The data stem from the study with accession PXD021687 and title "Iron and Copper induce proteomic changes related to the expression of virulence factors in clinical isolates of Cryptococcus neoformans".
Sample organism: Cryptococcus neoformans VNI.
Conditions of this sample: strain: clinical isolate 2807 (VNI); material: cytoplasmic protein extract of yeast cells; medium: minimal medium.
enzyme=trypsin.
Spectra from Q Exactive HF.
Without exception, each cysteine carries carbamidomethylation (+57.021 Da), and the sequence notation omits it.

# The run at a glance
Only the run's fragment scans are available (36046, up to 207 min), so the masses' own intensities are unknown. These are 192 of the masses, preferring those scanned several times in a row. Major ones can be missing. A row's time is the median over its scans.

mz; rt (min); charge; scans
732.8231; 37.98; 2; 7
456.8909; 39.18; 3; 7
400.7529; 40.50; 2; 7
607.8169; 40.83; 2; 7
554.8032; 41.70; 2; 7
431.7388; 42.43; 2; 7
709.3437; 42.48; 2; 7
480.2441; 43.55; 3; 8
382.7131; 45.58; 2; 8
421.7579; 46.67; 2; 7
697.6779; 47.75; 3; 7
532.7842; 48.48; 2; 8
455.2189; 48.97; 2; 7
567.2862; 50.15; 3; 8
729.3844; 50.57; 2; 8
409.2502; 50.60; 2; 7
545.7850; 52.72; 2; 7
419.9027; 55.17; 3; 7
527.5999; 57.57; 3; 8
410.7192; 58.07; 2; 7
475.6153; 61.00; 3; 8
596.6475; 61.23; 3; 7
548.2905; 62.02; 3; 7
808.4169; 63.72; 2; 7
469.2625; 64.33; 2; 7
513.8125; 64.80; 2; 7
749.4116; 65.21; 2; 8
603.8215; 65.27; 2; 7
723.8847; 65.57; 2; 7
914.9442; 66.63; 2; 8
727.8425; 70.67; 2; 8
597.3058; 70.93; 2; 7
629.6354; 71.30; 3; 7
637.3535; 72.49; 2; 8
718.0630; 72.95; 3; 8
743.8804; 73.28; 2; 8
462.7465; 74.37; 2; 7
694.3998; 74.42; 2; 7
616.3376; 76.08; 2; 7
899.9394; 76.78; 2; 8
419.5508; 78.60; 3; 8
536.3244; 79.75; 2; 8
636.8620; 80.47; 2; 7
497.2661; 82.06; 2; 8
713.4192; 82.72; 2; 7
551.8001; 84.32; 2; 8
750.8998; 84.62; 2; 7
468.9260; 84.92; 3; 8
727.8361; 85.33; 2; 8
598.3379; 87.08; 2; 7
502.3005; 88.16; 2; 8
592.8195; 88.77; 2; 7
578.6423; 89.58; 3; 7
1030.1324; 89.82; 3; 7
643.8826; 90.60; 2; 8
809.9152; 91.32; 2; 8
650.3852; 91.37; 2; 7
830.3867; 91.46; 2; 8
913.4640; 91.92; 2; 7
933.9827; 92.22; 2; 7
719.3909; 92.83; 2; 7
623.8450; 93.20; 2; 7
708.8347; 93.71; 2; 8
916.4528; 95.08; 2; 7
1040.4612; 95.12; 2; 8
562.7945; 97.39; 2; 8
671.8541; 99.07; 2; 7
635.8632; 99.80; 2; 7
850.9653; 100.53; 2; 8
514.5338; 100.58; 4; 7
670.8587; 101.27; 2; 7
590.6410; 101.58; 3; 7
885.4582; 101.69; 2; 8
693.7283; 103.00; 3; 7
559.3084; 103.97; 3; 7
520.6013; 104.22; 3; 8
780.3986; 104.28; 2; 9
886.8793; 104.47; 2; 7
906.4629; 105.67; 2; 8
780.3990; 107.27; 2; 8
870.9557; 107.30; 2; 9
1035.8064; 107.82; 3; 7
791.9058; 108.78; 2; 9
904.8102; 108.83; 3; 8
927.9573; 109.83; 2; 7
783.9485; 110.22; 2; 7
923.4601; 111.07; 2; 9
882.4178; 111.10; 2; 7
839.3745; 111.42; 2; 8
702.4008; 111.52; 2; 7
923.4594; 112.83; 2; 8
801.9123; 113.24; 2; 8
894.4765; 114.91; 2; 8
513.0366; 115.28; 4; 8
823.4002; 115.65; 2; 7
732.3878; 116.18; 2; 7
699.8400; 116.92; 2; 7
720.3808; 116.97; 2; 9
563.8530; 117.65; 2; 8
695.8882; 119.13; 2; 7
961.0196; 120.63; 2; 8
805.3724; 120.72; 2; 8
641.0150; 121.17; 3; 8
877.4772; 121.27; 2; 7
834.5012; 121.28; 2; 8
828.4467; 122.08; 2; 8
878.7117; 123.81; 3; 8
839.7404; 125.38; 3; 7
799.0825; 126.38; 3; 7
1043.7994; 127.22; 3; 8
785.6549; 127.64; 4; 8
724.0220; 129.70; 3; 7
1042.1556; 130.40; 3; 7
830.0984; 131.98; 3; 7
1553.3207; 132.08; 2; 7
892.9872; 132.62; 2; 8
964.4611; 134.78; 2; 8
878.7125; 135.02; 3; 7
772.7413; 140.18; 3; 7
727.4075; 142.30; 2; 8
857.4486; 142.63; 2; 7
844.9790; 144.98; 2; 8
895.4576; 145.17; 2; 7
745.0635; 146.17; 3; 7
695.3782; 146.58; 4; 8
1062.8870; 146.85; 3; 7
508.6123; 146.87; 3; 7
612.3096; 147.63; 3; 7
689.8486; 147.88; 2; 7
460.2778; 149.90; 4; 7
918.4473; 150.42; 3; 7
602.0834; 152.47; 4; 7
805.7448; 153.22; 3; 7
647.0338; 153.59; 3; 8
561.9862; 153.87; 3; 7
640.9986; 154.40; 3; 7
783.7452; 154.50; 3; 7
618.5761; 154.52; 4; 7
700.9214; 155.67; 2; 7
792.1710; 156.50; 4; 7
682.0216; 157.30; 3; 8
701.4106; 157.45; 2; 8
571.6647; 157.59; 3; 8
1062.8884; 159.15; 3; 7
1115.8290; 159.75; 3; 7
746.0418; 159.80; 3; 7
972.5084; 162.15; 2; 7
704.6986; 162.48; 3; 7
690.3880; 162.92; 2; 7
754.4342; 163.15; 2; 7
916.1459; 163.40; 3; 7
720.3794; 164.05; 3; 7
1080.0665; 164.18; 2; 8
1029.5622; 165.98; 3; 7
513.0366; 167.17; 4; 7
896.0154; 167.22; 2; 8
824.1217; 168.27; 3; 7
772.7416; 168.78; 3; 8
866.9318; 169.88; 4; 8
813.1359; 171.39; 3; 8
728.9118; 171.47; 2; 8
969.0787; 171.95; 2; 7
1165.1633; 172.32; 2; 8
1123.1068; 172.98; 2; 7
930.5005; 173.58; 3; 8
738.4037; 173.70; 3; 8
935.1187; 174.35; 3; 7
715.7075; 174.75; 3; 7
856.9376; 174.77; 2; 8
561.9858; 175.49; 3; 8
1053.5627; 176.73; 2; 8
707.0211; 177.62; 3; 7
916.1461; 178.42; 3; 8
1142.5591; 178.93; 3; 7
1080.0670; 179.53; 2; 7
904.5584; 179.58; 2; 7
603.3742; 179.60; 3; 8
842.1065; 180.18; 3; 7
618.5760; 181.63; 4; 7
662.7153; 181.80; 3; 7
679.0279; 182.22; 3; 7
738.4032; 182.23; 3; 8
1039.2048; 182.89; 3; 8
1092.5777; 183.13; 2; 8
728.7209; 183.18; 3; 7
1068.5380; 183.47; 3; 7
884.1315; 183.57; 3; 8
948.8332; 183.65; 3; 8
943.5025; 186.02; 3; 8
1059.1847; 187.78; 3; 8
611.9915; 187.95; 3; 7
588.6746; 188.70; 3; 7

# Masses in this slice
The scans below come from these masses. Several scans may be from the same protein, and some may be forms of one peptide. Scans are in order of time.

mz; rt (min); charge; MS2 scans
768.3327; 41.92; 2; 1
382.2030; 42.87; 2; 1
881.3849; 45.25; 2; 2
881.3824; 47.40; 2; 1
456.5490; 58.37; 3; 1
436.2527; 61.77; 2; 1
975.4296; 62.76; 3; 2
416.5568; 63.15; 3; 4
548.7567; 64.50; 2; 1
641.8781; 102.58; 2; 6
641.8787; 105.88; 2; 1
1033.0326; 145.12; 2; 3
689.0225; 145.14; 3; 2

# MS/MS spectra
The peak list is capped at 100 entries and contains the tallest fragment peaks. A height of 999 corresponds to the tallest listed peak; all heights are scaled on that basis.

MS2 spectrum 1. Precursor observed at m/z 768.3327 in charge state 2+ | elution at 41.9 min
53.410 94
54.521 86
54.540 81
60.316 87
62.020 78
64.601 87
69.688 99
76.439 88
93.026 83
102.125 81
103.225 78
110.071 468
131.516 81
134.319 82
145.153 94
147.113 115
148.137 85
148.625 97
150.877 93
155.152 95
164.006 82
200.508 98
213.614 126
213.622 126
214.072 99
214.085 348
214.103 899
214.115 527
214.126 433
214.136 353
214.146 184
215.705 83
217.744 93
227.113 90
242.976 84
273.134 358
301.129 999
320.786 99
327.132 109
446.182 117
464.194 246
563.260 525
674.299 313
Annotated peaks: 147.113: y1, 674.299: y6, 301.129: b2, 464.194: b3, 563.260: b4, 446.182: b3-18, 273.134: a2, 110.071: imm H
Sequence: HYYVPSDPAEDDK - fairly high, 90%
From: Glycogen debranching enzyme (CNAG_04879, J9VS96)

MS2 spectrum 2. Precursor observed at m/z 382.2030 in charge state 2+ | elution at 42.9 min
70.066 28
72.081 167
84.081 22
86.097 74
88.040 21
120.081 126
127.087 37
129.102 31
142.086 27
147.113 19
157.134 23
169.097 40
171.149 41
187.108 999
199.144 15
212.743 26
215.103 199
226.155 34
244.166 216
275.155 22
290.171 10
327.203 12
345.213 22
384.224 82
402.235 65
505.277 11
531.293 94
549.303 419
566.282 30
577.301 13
Annotated peaks: 147.113: y1, 244.166: y2, 345.213: y3, 402.235: y4, 549.303: y5, 275.155: y5(2+), 215.103: b2, 129.102: y1-18, 226.155: y2-18, 327.203: y3-18, 384.224: y4-18, 531.293: y5-18, 88.040: a1, 187.108: a2, 70.066: imm P, 72.081: imm V, 84.081: imm K-17, 120.081: imm F
Sequence: DVFGTPK - high, 99%
From: Glycogen debranching enzyme (CNAG_04879, J9VS96)

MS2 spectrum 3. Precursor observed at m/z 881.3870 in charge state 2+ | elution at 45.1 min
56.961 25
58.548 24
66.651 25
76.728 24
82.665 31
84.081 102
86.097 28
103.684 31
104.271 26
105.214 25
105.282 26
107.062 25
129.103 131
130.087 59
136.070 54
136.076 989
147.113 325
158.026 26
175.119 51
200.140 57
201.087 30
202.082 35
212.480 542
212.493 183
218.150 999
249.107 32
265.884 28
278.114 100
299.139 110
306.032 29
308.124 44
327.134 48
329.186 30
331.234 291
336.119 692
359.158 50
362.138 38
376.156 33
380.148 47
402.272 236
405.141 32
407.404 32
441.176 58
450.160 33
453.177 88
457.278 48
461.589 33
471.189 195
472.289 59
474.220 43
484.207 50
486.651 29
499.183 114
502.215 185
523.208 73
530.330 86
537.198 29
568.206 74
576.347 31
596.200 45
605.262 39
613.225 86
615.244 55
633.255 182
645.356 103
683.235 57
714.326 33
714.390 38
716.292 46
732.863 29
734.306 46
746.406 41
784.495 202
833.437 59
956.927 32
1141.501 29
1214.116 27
Annotated peaks: 147.113: y1, 218.150: y2, 331.234: y3, 402.272: y4, 530.330: y5, 645.356: y6, 746.406: y7, 833.437: y8, 336.119: b3, 499.183: b4, 613.225: b5, 129.103: y1-18, 130.087: y1-17, 200.140: y2-18, 596.200: b5-17, 683.235: b6-17, 308.124: a3, 471.189: a4, 202.082: internal NS, 278.114: internal YN, 299.139: internal YY-28, 327.134: internal YY, 441.176: internal YYN, 84.081: imm K-17, 86.097: imm L/I, 136.076: imm Y
Sequence: GDYYNSNDSTDQAIAK - fairly high, 90%
From: Glycogen debranching enzyme (CNAG_04879, J9VS96)

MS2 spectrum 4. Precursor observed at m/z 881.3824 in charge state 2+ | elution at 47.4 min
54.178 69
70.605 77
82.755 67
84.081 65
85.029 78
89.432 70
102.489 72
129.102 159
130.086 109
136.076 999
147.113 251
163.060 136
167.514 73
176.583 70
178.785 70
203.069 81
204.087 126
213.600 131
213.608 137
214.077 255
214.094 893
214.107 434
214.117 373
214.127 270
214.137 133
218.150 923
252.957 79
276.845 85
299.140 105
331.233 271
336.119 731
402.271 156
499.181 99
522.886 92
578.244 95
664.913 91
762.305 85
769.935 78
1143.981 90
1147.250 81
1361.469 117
Same precursor as scan 3, but 2 min later. The peaks in common include scan 3's b3, b4, y1, y2, y3 and y4.
Annotated peaks: 147.113: y1, 218.150: y2, 331.233: y3, 402.271: y4, 336.119: b3, 499.181: b4, 129.102: y1-18, 130.086: y1-17, 84.081: imm K-17, 136.076: imm Y
Sequence: GDYYNSNDSTDQAIAK - fairly high, 90%
From: Glycogen debranching enzyme (CNAG_04879, J9VS96)

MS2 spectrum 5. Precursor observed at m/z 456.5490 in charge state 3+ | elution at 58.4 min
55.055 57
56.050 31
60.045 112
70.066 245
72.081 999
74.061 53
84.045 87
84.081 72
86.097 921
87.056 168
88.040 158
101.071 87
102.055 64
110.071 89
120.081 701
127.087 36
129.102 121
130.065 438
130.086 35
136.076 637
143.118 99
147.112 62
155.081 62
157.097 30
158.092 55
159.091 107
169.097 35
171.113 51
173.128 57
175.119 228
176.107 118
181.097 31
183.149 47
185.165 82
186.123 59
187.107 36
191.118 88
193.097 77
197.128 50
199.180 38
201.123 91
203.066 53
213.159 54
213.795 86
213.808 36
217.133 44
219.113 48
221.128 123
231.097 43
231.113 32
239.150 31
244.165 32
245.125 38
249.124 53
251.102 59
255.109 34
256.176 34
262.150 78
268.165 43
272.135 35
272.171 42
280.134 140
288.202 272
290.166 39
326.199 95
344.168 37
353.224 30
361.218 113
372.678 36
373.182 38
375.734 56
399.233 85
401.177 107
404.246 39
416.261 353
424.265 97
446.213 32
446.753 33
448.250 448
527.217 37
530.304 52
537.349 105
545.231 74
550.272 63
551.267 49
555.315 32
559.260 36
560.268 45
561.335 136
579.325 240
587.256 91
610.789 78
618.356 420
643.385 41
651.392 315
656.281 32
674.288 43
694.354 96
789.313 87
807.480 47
Annotated peaks: 175.119: y1, 288.202: y2, 416.261: y3, 579.325: y4, 290.166: y4(2+), 694.354: y5, 272.135: b2, 401.177: b3, 587.256: b4, 674.288: b5, 789.313: b6, 158.092: y1-17, 399.233: y3-17, 255.109: b2-17, 656.281: b5-18, 88.040: a1, 373.182: a3, 559.260: a4, 60.045: imm S, 84.045: imm E-18, 86.097: imm L/I, 101.071: imm Q, 102.055: imm E, 136.076: imm Y, 159.091: imm W
Sequence: DREWSDYQLR - high, 99%
From: Glycogen debranching enzyme (CNAG_04879, J9VS96)

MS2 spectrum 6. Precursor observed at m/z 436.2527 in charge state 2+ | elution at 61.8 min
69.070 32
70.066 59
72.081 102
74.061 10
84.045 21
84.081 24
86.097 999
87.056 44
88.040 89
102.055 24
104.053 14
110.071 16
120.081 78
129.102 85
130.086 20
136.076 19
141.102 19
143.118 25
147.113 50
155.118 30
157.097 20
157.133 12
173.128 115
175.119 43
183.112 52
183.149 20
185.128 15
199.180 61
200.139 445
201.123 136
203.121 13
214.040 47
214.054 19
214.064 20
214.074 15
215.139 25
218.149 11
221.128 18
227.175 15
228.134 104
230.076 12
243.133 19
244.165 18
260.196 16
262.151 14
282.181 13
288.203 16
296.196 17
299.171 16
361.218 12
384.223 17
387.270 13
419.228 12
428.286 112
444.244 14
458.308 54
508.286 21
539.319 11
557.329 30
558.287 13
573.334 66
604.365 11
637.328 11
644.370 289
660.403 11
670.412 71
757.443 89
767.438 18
Annotated peaks: 175.119: y1, 288.203: y2, 387.270: y3, 458.308: y4, 573.334: y5, 644.370: y6, 228.134: b2, 299.171: b3, 87.056: a1, 200.139: a2, 157.133: internal IA-28, 185.128: internal IA, 72.081: imm V, 86.097: imm L/I, 88.040: imm D
Sequence: NIADAVLR - high, 99%
From: Glycogen debranching enzyme (CNAG_04879, J9VS96)

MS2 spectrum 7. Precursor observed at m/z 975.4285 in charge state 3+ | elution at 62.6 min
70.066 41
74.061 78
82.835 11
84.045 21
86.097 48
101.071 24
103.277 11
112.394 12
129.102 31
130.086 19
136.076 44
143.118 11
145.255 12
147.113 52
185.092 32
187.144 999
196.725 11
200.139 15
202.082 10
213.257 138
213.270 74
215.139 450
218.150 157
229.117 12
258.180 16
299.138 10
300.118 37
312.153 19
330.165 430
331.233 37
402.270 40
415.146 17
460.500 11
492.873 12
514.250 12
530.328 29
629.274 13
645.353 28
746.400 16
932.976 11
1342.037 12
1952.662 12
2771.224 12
Compared with scan 3, this peptide measures about 1162.50 Da heavier. Shared peaks include scan 3's y1, y2, y3, y4, y5, y6 and y7.
Annotated peaks: 147.113: y1, 74.061: y1(2+), 218.150: y2, 331.233: y3, 402.270: y4, 530.328: y5, 645.353: y6, 746.400: y7, 215.139: b2, 330.165: b3, 514.250: b5, 629.274: b6, 129.102: y1-18, 130.086: y1-17, 200.139: y2-18, 312.153: b3-18, 187.144: a2, 185.092: internal PS, 202.082: internal NS, 229.117: internal LD, 300.118: internal DPS, 415.146: internal DPSD, 70.066: imm P, 84.045: imm Q-17, 86.097: imm L/I, 101.071: imm Q, 136.076: imm Y
Sequence: TLDPSDSQYRGDYYNSNDSTDQAIAK - fairly high, 90%
From: Glycogen debranching enzyme (CNAG_04879, J9VS96)

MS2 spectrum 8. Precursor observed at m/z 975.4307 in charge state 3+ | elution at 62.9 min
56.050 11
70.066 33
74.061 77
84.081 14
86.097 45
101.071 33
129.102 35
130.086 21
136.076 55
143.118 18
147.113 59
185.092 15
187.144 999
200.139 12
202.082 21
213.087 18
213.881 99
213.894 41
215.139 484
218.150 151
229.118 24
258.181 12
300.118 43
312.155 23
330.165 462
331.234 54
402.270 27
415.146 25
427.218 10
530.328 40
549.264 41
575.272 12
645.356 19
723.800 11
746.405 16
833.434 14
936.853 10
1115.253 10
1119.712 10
The same precursor as scan 7 and at about the same time. The peaks in common include that scan's y1, y1(2+), y2, y3, y4, y5, y6 and y7.
Annotated peaks: 147.113: y1, 74.061: y1(2+), 218.150: y2, 331.234: y3, 402.270: y4, 530.328: y5, 645.356: y6, 746.405: y7, 833.434: y8, 575.272: y11(2+), 215.139: b2, 330.165: b3, 427.218: b4, 129.102: y1-18, 130.086: y1-17, 200.139: y2-18, 312.155: b3-18, 187.144: a2, 185.092: internal PS, 202.082: internal NS, 213.087: internal DP, 229.118: internal LD, 300.118: internal DPS, 415.146: internal DPSD, 70.066: imm P, 84.081: imm K-17, 86.097: imm L/I, 101.071: imm Q, 136.076: imm Y
Sequence: TLDPSDSQYRGDYYNSNDSTDQAIAK - fairly high, 90%
From: Glycogen debranching enzyme (CNAG_04879, J9VS96)

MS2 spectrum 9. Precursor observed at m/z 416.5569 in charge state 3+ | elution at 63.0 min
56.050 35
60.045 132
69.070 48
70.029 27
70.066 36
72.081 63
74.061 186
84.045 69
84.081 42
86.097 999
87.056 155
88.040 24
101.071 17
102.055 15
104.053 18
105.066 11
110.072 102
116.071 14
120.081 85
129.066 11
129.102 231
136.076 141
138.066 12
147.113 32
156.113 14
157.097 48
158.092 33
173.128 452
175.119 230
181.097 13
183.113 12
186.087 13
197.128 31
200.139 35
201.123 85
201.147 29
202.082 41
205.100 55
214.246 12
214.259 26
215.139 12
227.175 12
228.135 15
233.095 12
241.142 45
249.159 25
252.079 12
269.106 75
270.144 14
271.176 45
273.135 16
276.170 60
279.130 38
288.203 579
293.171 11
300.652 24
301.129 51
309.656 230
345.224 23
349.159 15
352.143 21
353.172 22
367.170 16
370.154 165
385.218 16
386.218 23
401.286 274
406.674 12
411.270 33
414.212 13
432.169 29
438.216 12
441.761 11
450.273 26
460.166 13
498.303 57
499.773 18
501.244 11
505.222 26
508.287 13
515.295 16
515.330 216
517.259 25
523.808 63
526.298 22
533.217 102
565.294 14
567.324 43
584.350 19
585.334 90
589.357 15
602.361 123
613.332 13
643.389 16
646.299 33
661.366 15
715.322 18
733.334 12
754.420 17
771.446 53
Annotated peaks: 175.119: y1, 288.203: y2, 401.286: y3, 201.147: y3(2+), 515.330: y4, 602.361: y5, 508.287: y8(2+), 233.095: b2, 370.154: b3, 533.217: b4, 646.299: b5, 733.334: b6, 367.170: b6(2+), 158.092: y1-17, 271.176: y2-17, 498.303: y4-17, 584.350: y5-18, 585.334: y5-17, 293.171: y5-17(2+), 499.773: y8-17(2+), 565.294: y9-17(2+), 352.143: b3-18, 715.322: b6-18, 74.061: a1, 205.100: a2, 505.222: a4, 173.128: internal IS-28, 183.113: internal IS-18, 200.139: internal NI-28, 201.123: internal IS, 202.082: internal SN, 227.175: internal IL, 228.135: internal NI, 269.106: internal MH, 273.135: internal HY-28, 301.129: internal HY, 414.212: internal HYI, 432.169: internal MHY, 501.244: internal HYIS, 60.045: imm S, 86.097: imm L/I, 87.056: imm N, 104.053: imm M, 110.072: imm H, 136.076: imm Y
Sequence: TMHYISNILR - high, 99%
From: Glycogen debranching enzyme (CNAG_04879, J9VS96)

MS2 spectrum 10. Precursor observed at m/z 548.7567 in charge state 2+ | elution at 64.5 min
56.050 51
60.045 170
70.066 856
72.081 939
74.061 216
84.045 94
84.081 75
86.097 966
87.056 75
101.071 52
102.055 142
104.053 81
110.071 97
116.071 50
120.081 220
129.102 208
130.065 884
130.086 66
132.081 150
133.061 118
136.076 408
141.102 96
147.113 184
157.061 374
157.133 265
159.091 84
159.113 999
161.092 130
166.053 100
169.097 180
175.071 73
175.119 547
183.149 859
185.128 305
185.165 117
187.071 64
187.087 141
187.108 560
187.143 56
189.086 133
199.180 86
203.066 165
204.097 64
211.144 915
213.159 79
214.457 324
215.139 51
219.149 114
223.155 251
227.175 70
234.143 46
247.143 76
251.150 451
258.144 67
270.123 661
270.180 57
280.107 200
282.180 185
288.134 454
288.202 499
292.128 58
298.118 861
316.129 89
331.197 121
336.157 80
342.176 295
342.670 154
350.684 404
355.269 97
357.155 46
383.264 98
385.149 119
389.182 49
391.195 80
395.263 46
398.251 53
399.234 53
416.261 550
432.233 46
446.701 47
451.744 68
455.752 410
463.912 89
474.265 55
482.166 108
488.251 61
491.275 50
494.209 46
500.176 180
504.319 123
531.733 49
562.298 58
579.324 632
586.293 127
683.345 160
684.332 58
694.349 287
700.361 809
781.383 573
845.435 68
Compared with scan 5, this peptide measures about 271.13 Da lighter. Recurring here: that scan's y1, y2, y3, y4 and y5. Moved by the same mass: that scan's b4 to 316.129 (b2 here).
Annotated peaks: 175.119: y1, 288.202: y2, 416.261: y3, 579.324: y4, 694.349: y5, 781.383: y6, 391.195: y6(2+), 316.129: b2, 398.251: y3-18, 399.234: y3-17, 562.298: y4-17, 298.118: b2-18, 385.149: b3-18, 500.176: b4-18, 102.055: a1, 288.134: a2, 60.045: imm S, 84.045: imm E-18, 86.097: imm L/I, 101.071: imm Q, 136.076: imm Y, 159.091: imm W
Sequence: EWSDYQLR - high, 99%
From: Glycogen debranching enzyme (CNAG_04879, J9VS96)

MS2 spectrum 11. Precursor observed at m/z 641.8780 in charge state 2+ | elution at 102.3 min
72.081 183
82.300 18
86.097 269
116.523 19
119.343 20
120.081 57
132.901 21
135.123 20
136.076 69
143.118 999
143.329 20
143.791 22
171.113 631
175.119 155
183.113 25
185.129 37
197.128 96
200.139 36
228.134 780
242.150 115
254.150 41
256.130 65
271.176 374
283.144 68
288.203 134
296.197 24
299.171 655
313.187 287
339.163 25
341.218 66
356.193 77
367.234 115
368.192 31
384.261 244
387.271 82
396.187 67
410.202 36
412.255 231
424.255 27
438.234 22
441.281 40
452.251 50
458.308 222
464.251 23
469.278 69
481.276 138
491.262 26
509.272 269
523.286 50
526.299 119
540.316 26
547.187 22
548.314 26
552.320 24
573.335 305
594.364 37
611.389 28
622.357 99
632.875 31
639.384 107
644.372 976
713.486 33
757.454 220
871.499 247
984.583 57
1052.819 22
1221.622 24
Relative to scan 6, the neutral mass is about 411.25 Da heavier. Shared peaks include scan 6's y1, y2, y3, y4, y5 and y6. Moved by the same mass: scan 6's b2 to 639.384 (b7 here).
Annotated peaks: 175.119: y1, 288.203: y2, 387.271: y3, 458.308: y4, 573.335: y5, 644.372: y6, 757.454: y7, 871.499: y8, 984.583: y9, 171.113: b2, 228.134: b3, 299.171: b4, 412.255: b5, 526.299: b6, 639.384: b7, 271.176: y2-17, 441.281: y4-17, 548.314: y11-17(2+), 509.272: b6-17, 622.357: b7-17, 143.118: a2, 200.139: a3, 384.261: a5, 611.389: a7, 632.875: precursor-18(2+), 185.129: internal AL, 242.150: internal GAL, 341.218: internal LNI, 356.193: internal GALN, 72.081: imm V, 86.097: imm L/I
Sequence: AVGALNIADAVLR - high, 99%
From: Glycogen debranching enzyme (CNAG_04879, J9VS96)

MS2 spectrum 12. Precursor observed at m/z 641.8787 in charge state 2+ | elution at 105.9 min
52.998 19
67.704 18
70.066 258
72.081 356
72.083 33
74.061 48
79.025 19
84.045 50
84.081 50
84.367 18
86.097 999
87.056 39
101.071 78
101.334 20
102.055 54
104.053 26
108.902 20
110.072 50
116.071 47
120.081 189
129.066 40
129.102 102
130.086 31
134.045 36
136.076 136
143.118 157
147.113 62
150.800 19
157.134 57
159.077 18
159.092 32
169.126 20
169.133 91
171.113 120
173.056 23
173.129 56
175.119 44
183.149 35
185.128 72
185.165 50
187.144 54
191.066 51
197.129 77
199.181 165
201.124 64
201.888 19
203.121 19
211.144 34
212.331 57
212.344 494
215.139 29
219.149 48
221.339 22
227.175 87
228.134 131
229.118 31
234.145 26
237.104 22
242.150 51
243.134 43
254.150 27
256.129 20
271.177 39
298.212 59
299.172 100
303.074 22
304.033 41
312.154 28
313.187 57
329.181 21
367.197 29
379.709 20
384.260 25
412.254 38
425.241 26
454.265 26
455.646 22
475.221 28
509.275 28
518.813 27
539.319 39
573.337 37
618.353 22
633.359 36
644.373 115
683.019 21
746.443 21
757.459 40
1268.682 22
The same precursor as scan 11, but 4 min later. The peaks in common include scan 11's b2, b3, b4, b5, y1, y5, y6 and y7.
Annotated peaks: 175.119: y1, 573.337: y5, 644.373: y6, 757.459: y7, 171.113: b2, 228.134: b3, 299.172: b4, 412.254: b5, 271.177: y2-17, 509.275: b6-17, 143.118: a2, 384.260: a5, 633.359: precursor-17(2+), 242.150: internal GAL, 72.081: imm V, 86.097: imm L/I, 87.056: imm N
Sequence: AVGALNIADAVLR - high, 99%
From: Glycogen debranching enzyme (CNAG_04879, J9VS96)

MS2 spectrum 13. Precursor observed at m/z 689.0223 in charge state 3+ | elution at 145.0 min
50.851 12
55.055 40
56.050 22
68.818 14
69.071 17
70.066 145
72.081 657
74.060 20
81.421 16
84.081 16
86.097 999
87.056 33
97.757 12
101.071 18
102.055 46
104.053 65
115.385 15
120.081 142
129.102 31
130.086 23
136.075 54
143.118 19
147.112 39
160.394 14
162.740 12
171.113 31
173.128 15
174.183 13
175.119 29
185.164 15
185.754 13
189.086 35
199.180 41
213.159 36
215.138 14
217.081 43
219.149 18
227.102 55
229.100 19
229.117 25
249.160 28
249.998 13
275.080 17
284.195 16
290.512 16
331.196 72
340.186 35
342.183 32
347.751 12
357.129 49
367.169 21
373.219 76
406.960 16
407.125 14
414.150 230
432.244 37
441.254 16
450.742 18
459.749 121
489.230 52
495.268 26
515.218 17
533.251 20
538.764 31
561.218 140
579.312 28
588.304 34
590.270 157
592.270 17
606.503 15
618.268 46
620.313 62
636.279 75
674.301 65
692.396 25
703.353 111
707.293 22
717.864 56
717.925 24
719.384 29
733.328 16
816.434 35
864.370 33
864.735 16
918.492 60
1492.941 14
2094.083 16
Annotated peaks: 147.112: y1, 74.060: y1(2+), 331.196: y3, 432.244: y4, 579.312: y5, 692.396: y6, 918.492: y8, 459.749: y8(2+), 495.268: y9(2+), 275.080: b2, 636.279: b5, 733.328: b6, 864.370: b7, 129.102: y1-18, 130.086: y1-17, 450.742: y8-18(2+), 618.268: b5-18, 143.118: internal VA-28, 171.113: internal VA, 185.164: internal IV-28, 213.159: internal IV, 215.138: internal TL, 227.102: internal PE, 229.100: internal PM, 284.195: internal IVA, 340.186: internal PEL, 342.183: internal LPM, 441.254: internal PMIV, 588.304: internal PELFT, 70.066: imm P, 72.081: imm V, 84.081: imm K-17, 86.097: imm L/I, 87.056: imm N, 102.055: imm E, 104.053: imm M, 120.081: imm F
Sequence: CNFTLPMIVAPELFTPSK - high, 99%
From: Glycogen debranching enzyme (CNAG_04879, J9VS96)

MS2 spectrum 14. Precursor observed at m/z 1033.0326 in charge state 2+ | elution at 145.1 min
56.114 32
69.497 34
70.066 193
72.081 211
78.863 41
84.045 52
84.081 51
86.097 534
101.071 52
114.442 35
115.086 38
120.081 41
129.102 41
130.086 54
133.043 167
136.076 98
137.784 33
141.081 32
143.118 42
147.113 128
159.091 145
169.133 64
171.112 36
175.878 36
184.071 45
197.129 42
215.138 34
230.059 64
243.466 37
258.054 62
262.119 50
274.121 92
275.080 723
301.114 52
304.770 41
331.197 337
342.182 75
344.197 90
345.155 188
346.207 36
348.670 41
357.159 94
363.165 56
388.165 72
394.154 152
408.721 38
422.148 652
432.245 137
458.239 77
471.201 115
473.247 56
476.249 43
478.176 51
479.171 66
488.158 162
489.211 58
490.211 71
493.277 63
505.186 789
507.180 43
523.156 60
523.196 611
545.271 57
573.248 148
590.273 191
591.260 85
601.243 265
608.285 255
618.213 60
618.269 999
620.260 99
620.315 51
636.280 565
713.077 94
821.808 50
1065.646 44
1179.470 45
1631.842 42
Same neutral mass as scan 13, at another charge and at about the same time. Recurring here: that scan's b2, b5, y1, y3 and y4.
Annotated peaks: 147.113: y1, 331.197: y3, 432.245: y4, 275.080: b2, 422.148: b3, 523.196: b4, 636.280: b5, 129.102: y1-18, 130.086: y1-17, 258.054: b2-17, 505.186: b4-18, 618.269: b5-18, 133.043: a1, 394.154: a3, 608.285: a5, 143.118: internal VA-28, 171.112: internal VA, 197.129: internal TL-18, 215.138: internal TL, 262.119: internal NF, 342.182: internal LPM, 344.197: internal MIV, 345.155: internal NFT-18, 363.165: internal NFT, 476.249: internal NFTL, 70.066: imm P, 72.081: imm V, 84.045: imm E-18, 84.081: imm K-17, 86.097: imm L/I, 120.081: imm F
Sequence: CNFTLPMIVAPELFTPSK - fairly high, 90%
From: Glycogen debranching enzyme (CNAG_04879, J9VS96)

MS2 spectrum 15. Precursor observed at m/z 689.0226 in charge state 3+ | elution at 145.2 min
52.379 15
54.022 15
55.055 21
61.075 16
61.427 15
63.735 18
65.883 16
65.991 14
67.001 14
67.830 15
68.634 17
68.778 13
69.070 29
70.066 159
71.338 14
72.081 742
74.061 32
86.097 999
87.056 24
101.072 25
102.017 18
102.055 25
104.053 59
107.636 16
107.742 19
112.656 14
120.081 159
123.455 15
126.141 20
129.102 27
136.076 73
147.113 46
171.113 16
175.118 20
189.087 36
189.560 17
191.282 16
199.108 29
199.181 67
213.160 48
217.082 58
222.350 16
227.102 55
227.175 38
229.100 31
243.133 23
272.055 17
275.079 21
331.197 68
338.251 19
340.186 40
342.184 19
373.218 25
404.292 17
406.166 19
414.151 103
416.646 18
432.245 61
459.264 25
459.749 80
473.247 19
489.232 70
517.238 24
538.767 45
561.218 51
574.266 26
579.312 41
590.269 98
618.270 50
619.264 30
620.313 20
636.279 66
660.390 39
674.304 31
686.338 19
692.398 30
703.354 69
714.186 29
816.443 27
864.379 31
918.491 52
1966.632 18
Same precursor as scan 13 and at about the same time. The peaks in common include that scan's y1, y1(2+), y3, y4, y5, y6, y8 and y8(2+).
Annotated peaks: 147.113: y1, 74.061: y1(2+), 331.197: y3, 432.245: y4, 579.312: y5, 692.398: y6, 918.491: y8, 459.749: y8(2+), 275.079: b2, 636.279: b5, 864.379: b7, 129.102: y1-18, 618.270: b5-18, 171.113: internal VA, 199.108: internal TP, 213.160: internal IV, 227.102: internal PE, 229.100: internal PM, 243.133: internal EL, 340.186: internal PEL, 342.184: internal LPM, 70.066: imm P, 72.081: imm V, 86.097: imm L/I, 87.056: imm N, 102.055: imm E, 104.053: imm M, 120.081: imm F
Sequence: CNFTLPMIVAPELFTPSK - high, 99%
From: Glycogen debranching enzyme (CNAG_04879, J9VS96)

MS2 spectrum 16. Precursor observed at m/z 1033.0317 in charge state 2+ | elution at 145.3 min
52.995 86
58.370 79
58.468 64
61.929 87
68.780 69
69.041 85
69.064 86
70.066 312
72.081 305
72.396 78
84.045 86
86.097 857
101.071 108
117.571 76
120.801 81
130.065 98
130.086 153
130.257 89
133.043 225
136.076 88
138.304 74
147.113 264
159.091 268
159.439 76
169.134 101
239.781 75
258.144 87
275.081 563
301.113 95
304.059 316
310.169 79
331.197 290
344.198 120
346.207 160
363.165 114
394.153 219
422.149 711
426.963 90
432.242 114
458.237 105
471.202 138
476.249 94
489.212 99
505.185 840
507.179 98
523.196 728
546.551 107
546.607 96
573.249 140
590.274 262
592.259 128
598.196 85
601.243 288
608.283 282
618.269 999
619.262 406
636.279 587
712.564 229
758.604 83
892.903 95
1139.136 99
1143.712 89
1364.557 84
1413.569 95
Same precursor as scan 14 and at about the same time. Shared peaks include that scan's b2, b3, b4, b5, y1, y3 and y4.
Annotated peaks: 147.113: y1, 331.197: y3, 432.242: y4, 275.081: b2, 422.149: b3, 523.196: b4, 636.279: b5, 130.086: y1-17, 505.185: b4-18, 618.269: b5-18, 133.043: a1, 394.153: a3, 608.283: a5, 344.198: internal MIV, 363.165: internal NFT, 476.249: internal NFTL, 70.066: imm P, 72.081: imm V, 84.045: imm E-18, 86.097: imm L/I
Sequence: CNFTLPMIVAPELFTPSK - fairly high, 90%
From: Glycogen debranching enzyme (CNAG_04879, J9VS96)

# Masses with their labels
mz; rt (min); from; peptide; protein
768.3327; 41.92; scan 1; HYYVPSDPAEDDK; Glycogen debranching enzyme (J9VS96)
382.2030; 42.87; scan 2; DVFGTPK; Glycogen debranching enzyme (J9VS96)
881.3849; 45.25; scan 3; GDYYNSNDSTDQAIAK; Glycogen debranching enzyme (J9VS96)
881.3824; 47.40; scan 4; GDYYNSNDSTDQAIAK; Glycogen debranching enzyme (J9VS96)
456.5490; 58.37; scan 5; DREWSDYQLR; Glycogen debranching enzyme (J9VS96)
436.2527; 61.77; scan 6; NIADAVLR; Glycogen debranching enzyme (J9VS96)
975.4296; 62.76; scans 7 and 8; TLDPSDSQYRGDYYNSNDSTDQAIAK; Glycogen debranching enzyme (J9VS96)
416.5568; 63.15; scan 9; TMHYISNILR; Glycogen debranching enzyme (J9VS96)
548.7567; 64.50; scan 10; EWSDYQLR; Glycogen debranching enzyme (J9VS96)
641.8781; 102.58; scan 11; AVGALNIADAVLR; Glycogen debranching enzyme (J9VS96)
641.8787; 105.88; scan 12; AVGALNIADAVLR; Glycogen debranching enzyme (J9VS96)
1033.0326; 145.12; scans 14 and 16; CNFTLPMIVAPELFTPSK; Glycogen debranching enzyme (J9VS96)
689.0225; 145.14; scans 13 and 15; CNFTLPMIVAPELFTPSK; Glycogen debranching enzyme (J9VS96)

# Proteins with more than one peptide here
- Scans 1, 2, 3, 4, 5, 6, 7, 8, 9, 10, 11, 12, 13, 14, 15 and 16: 10 peptides of Glycogen debranching enzyme (CNAG_04879, J9VS96). These scans cover residues 1387-1399, 1415-1462, 1469-1494 and 1532-1541 of its 1593 residues.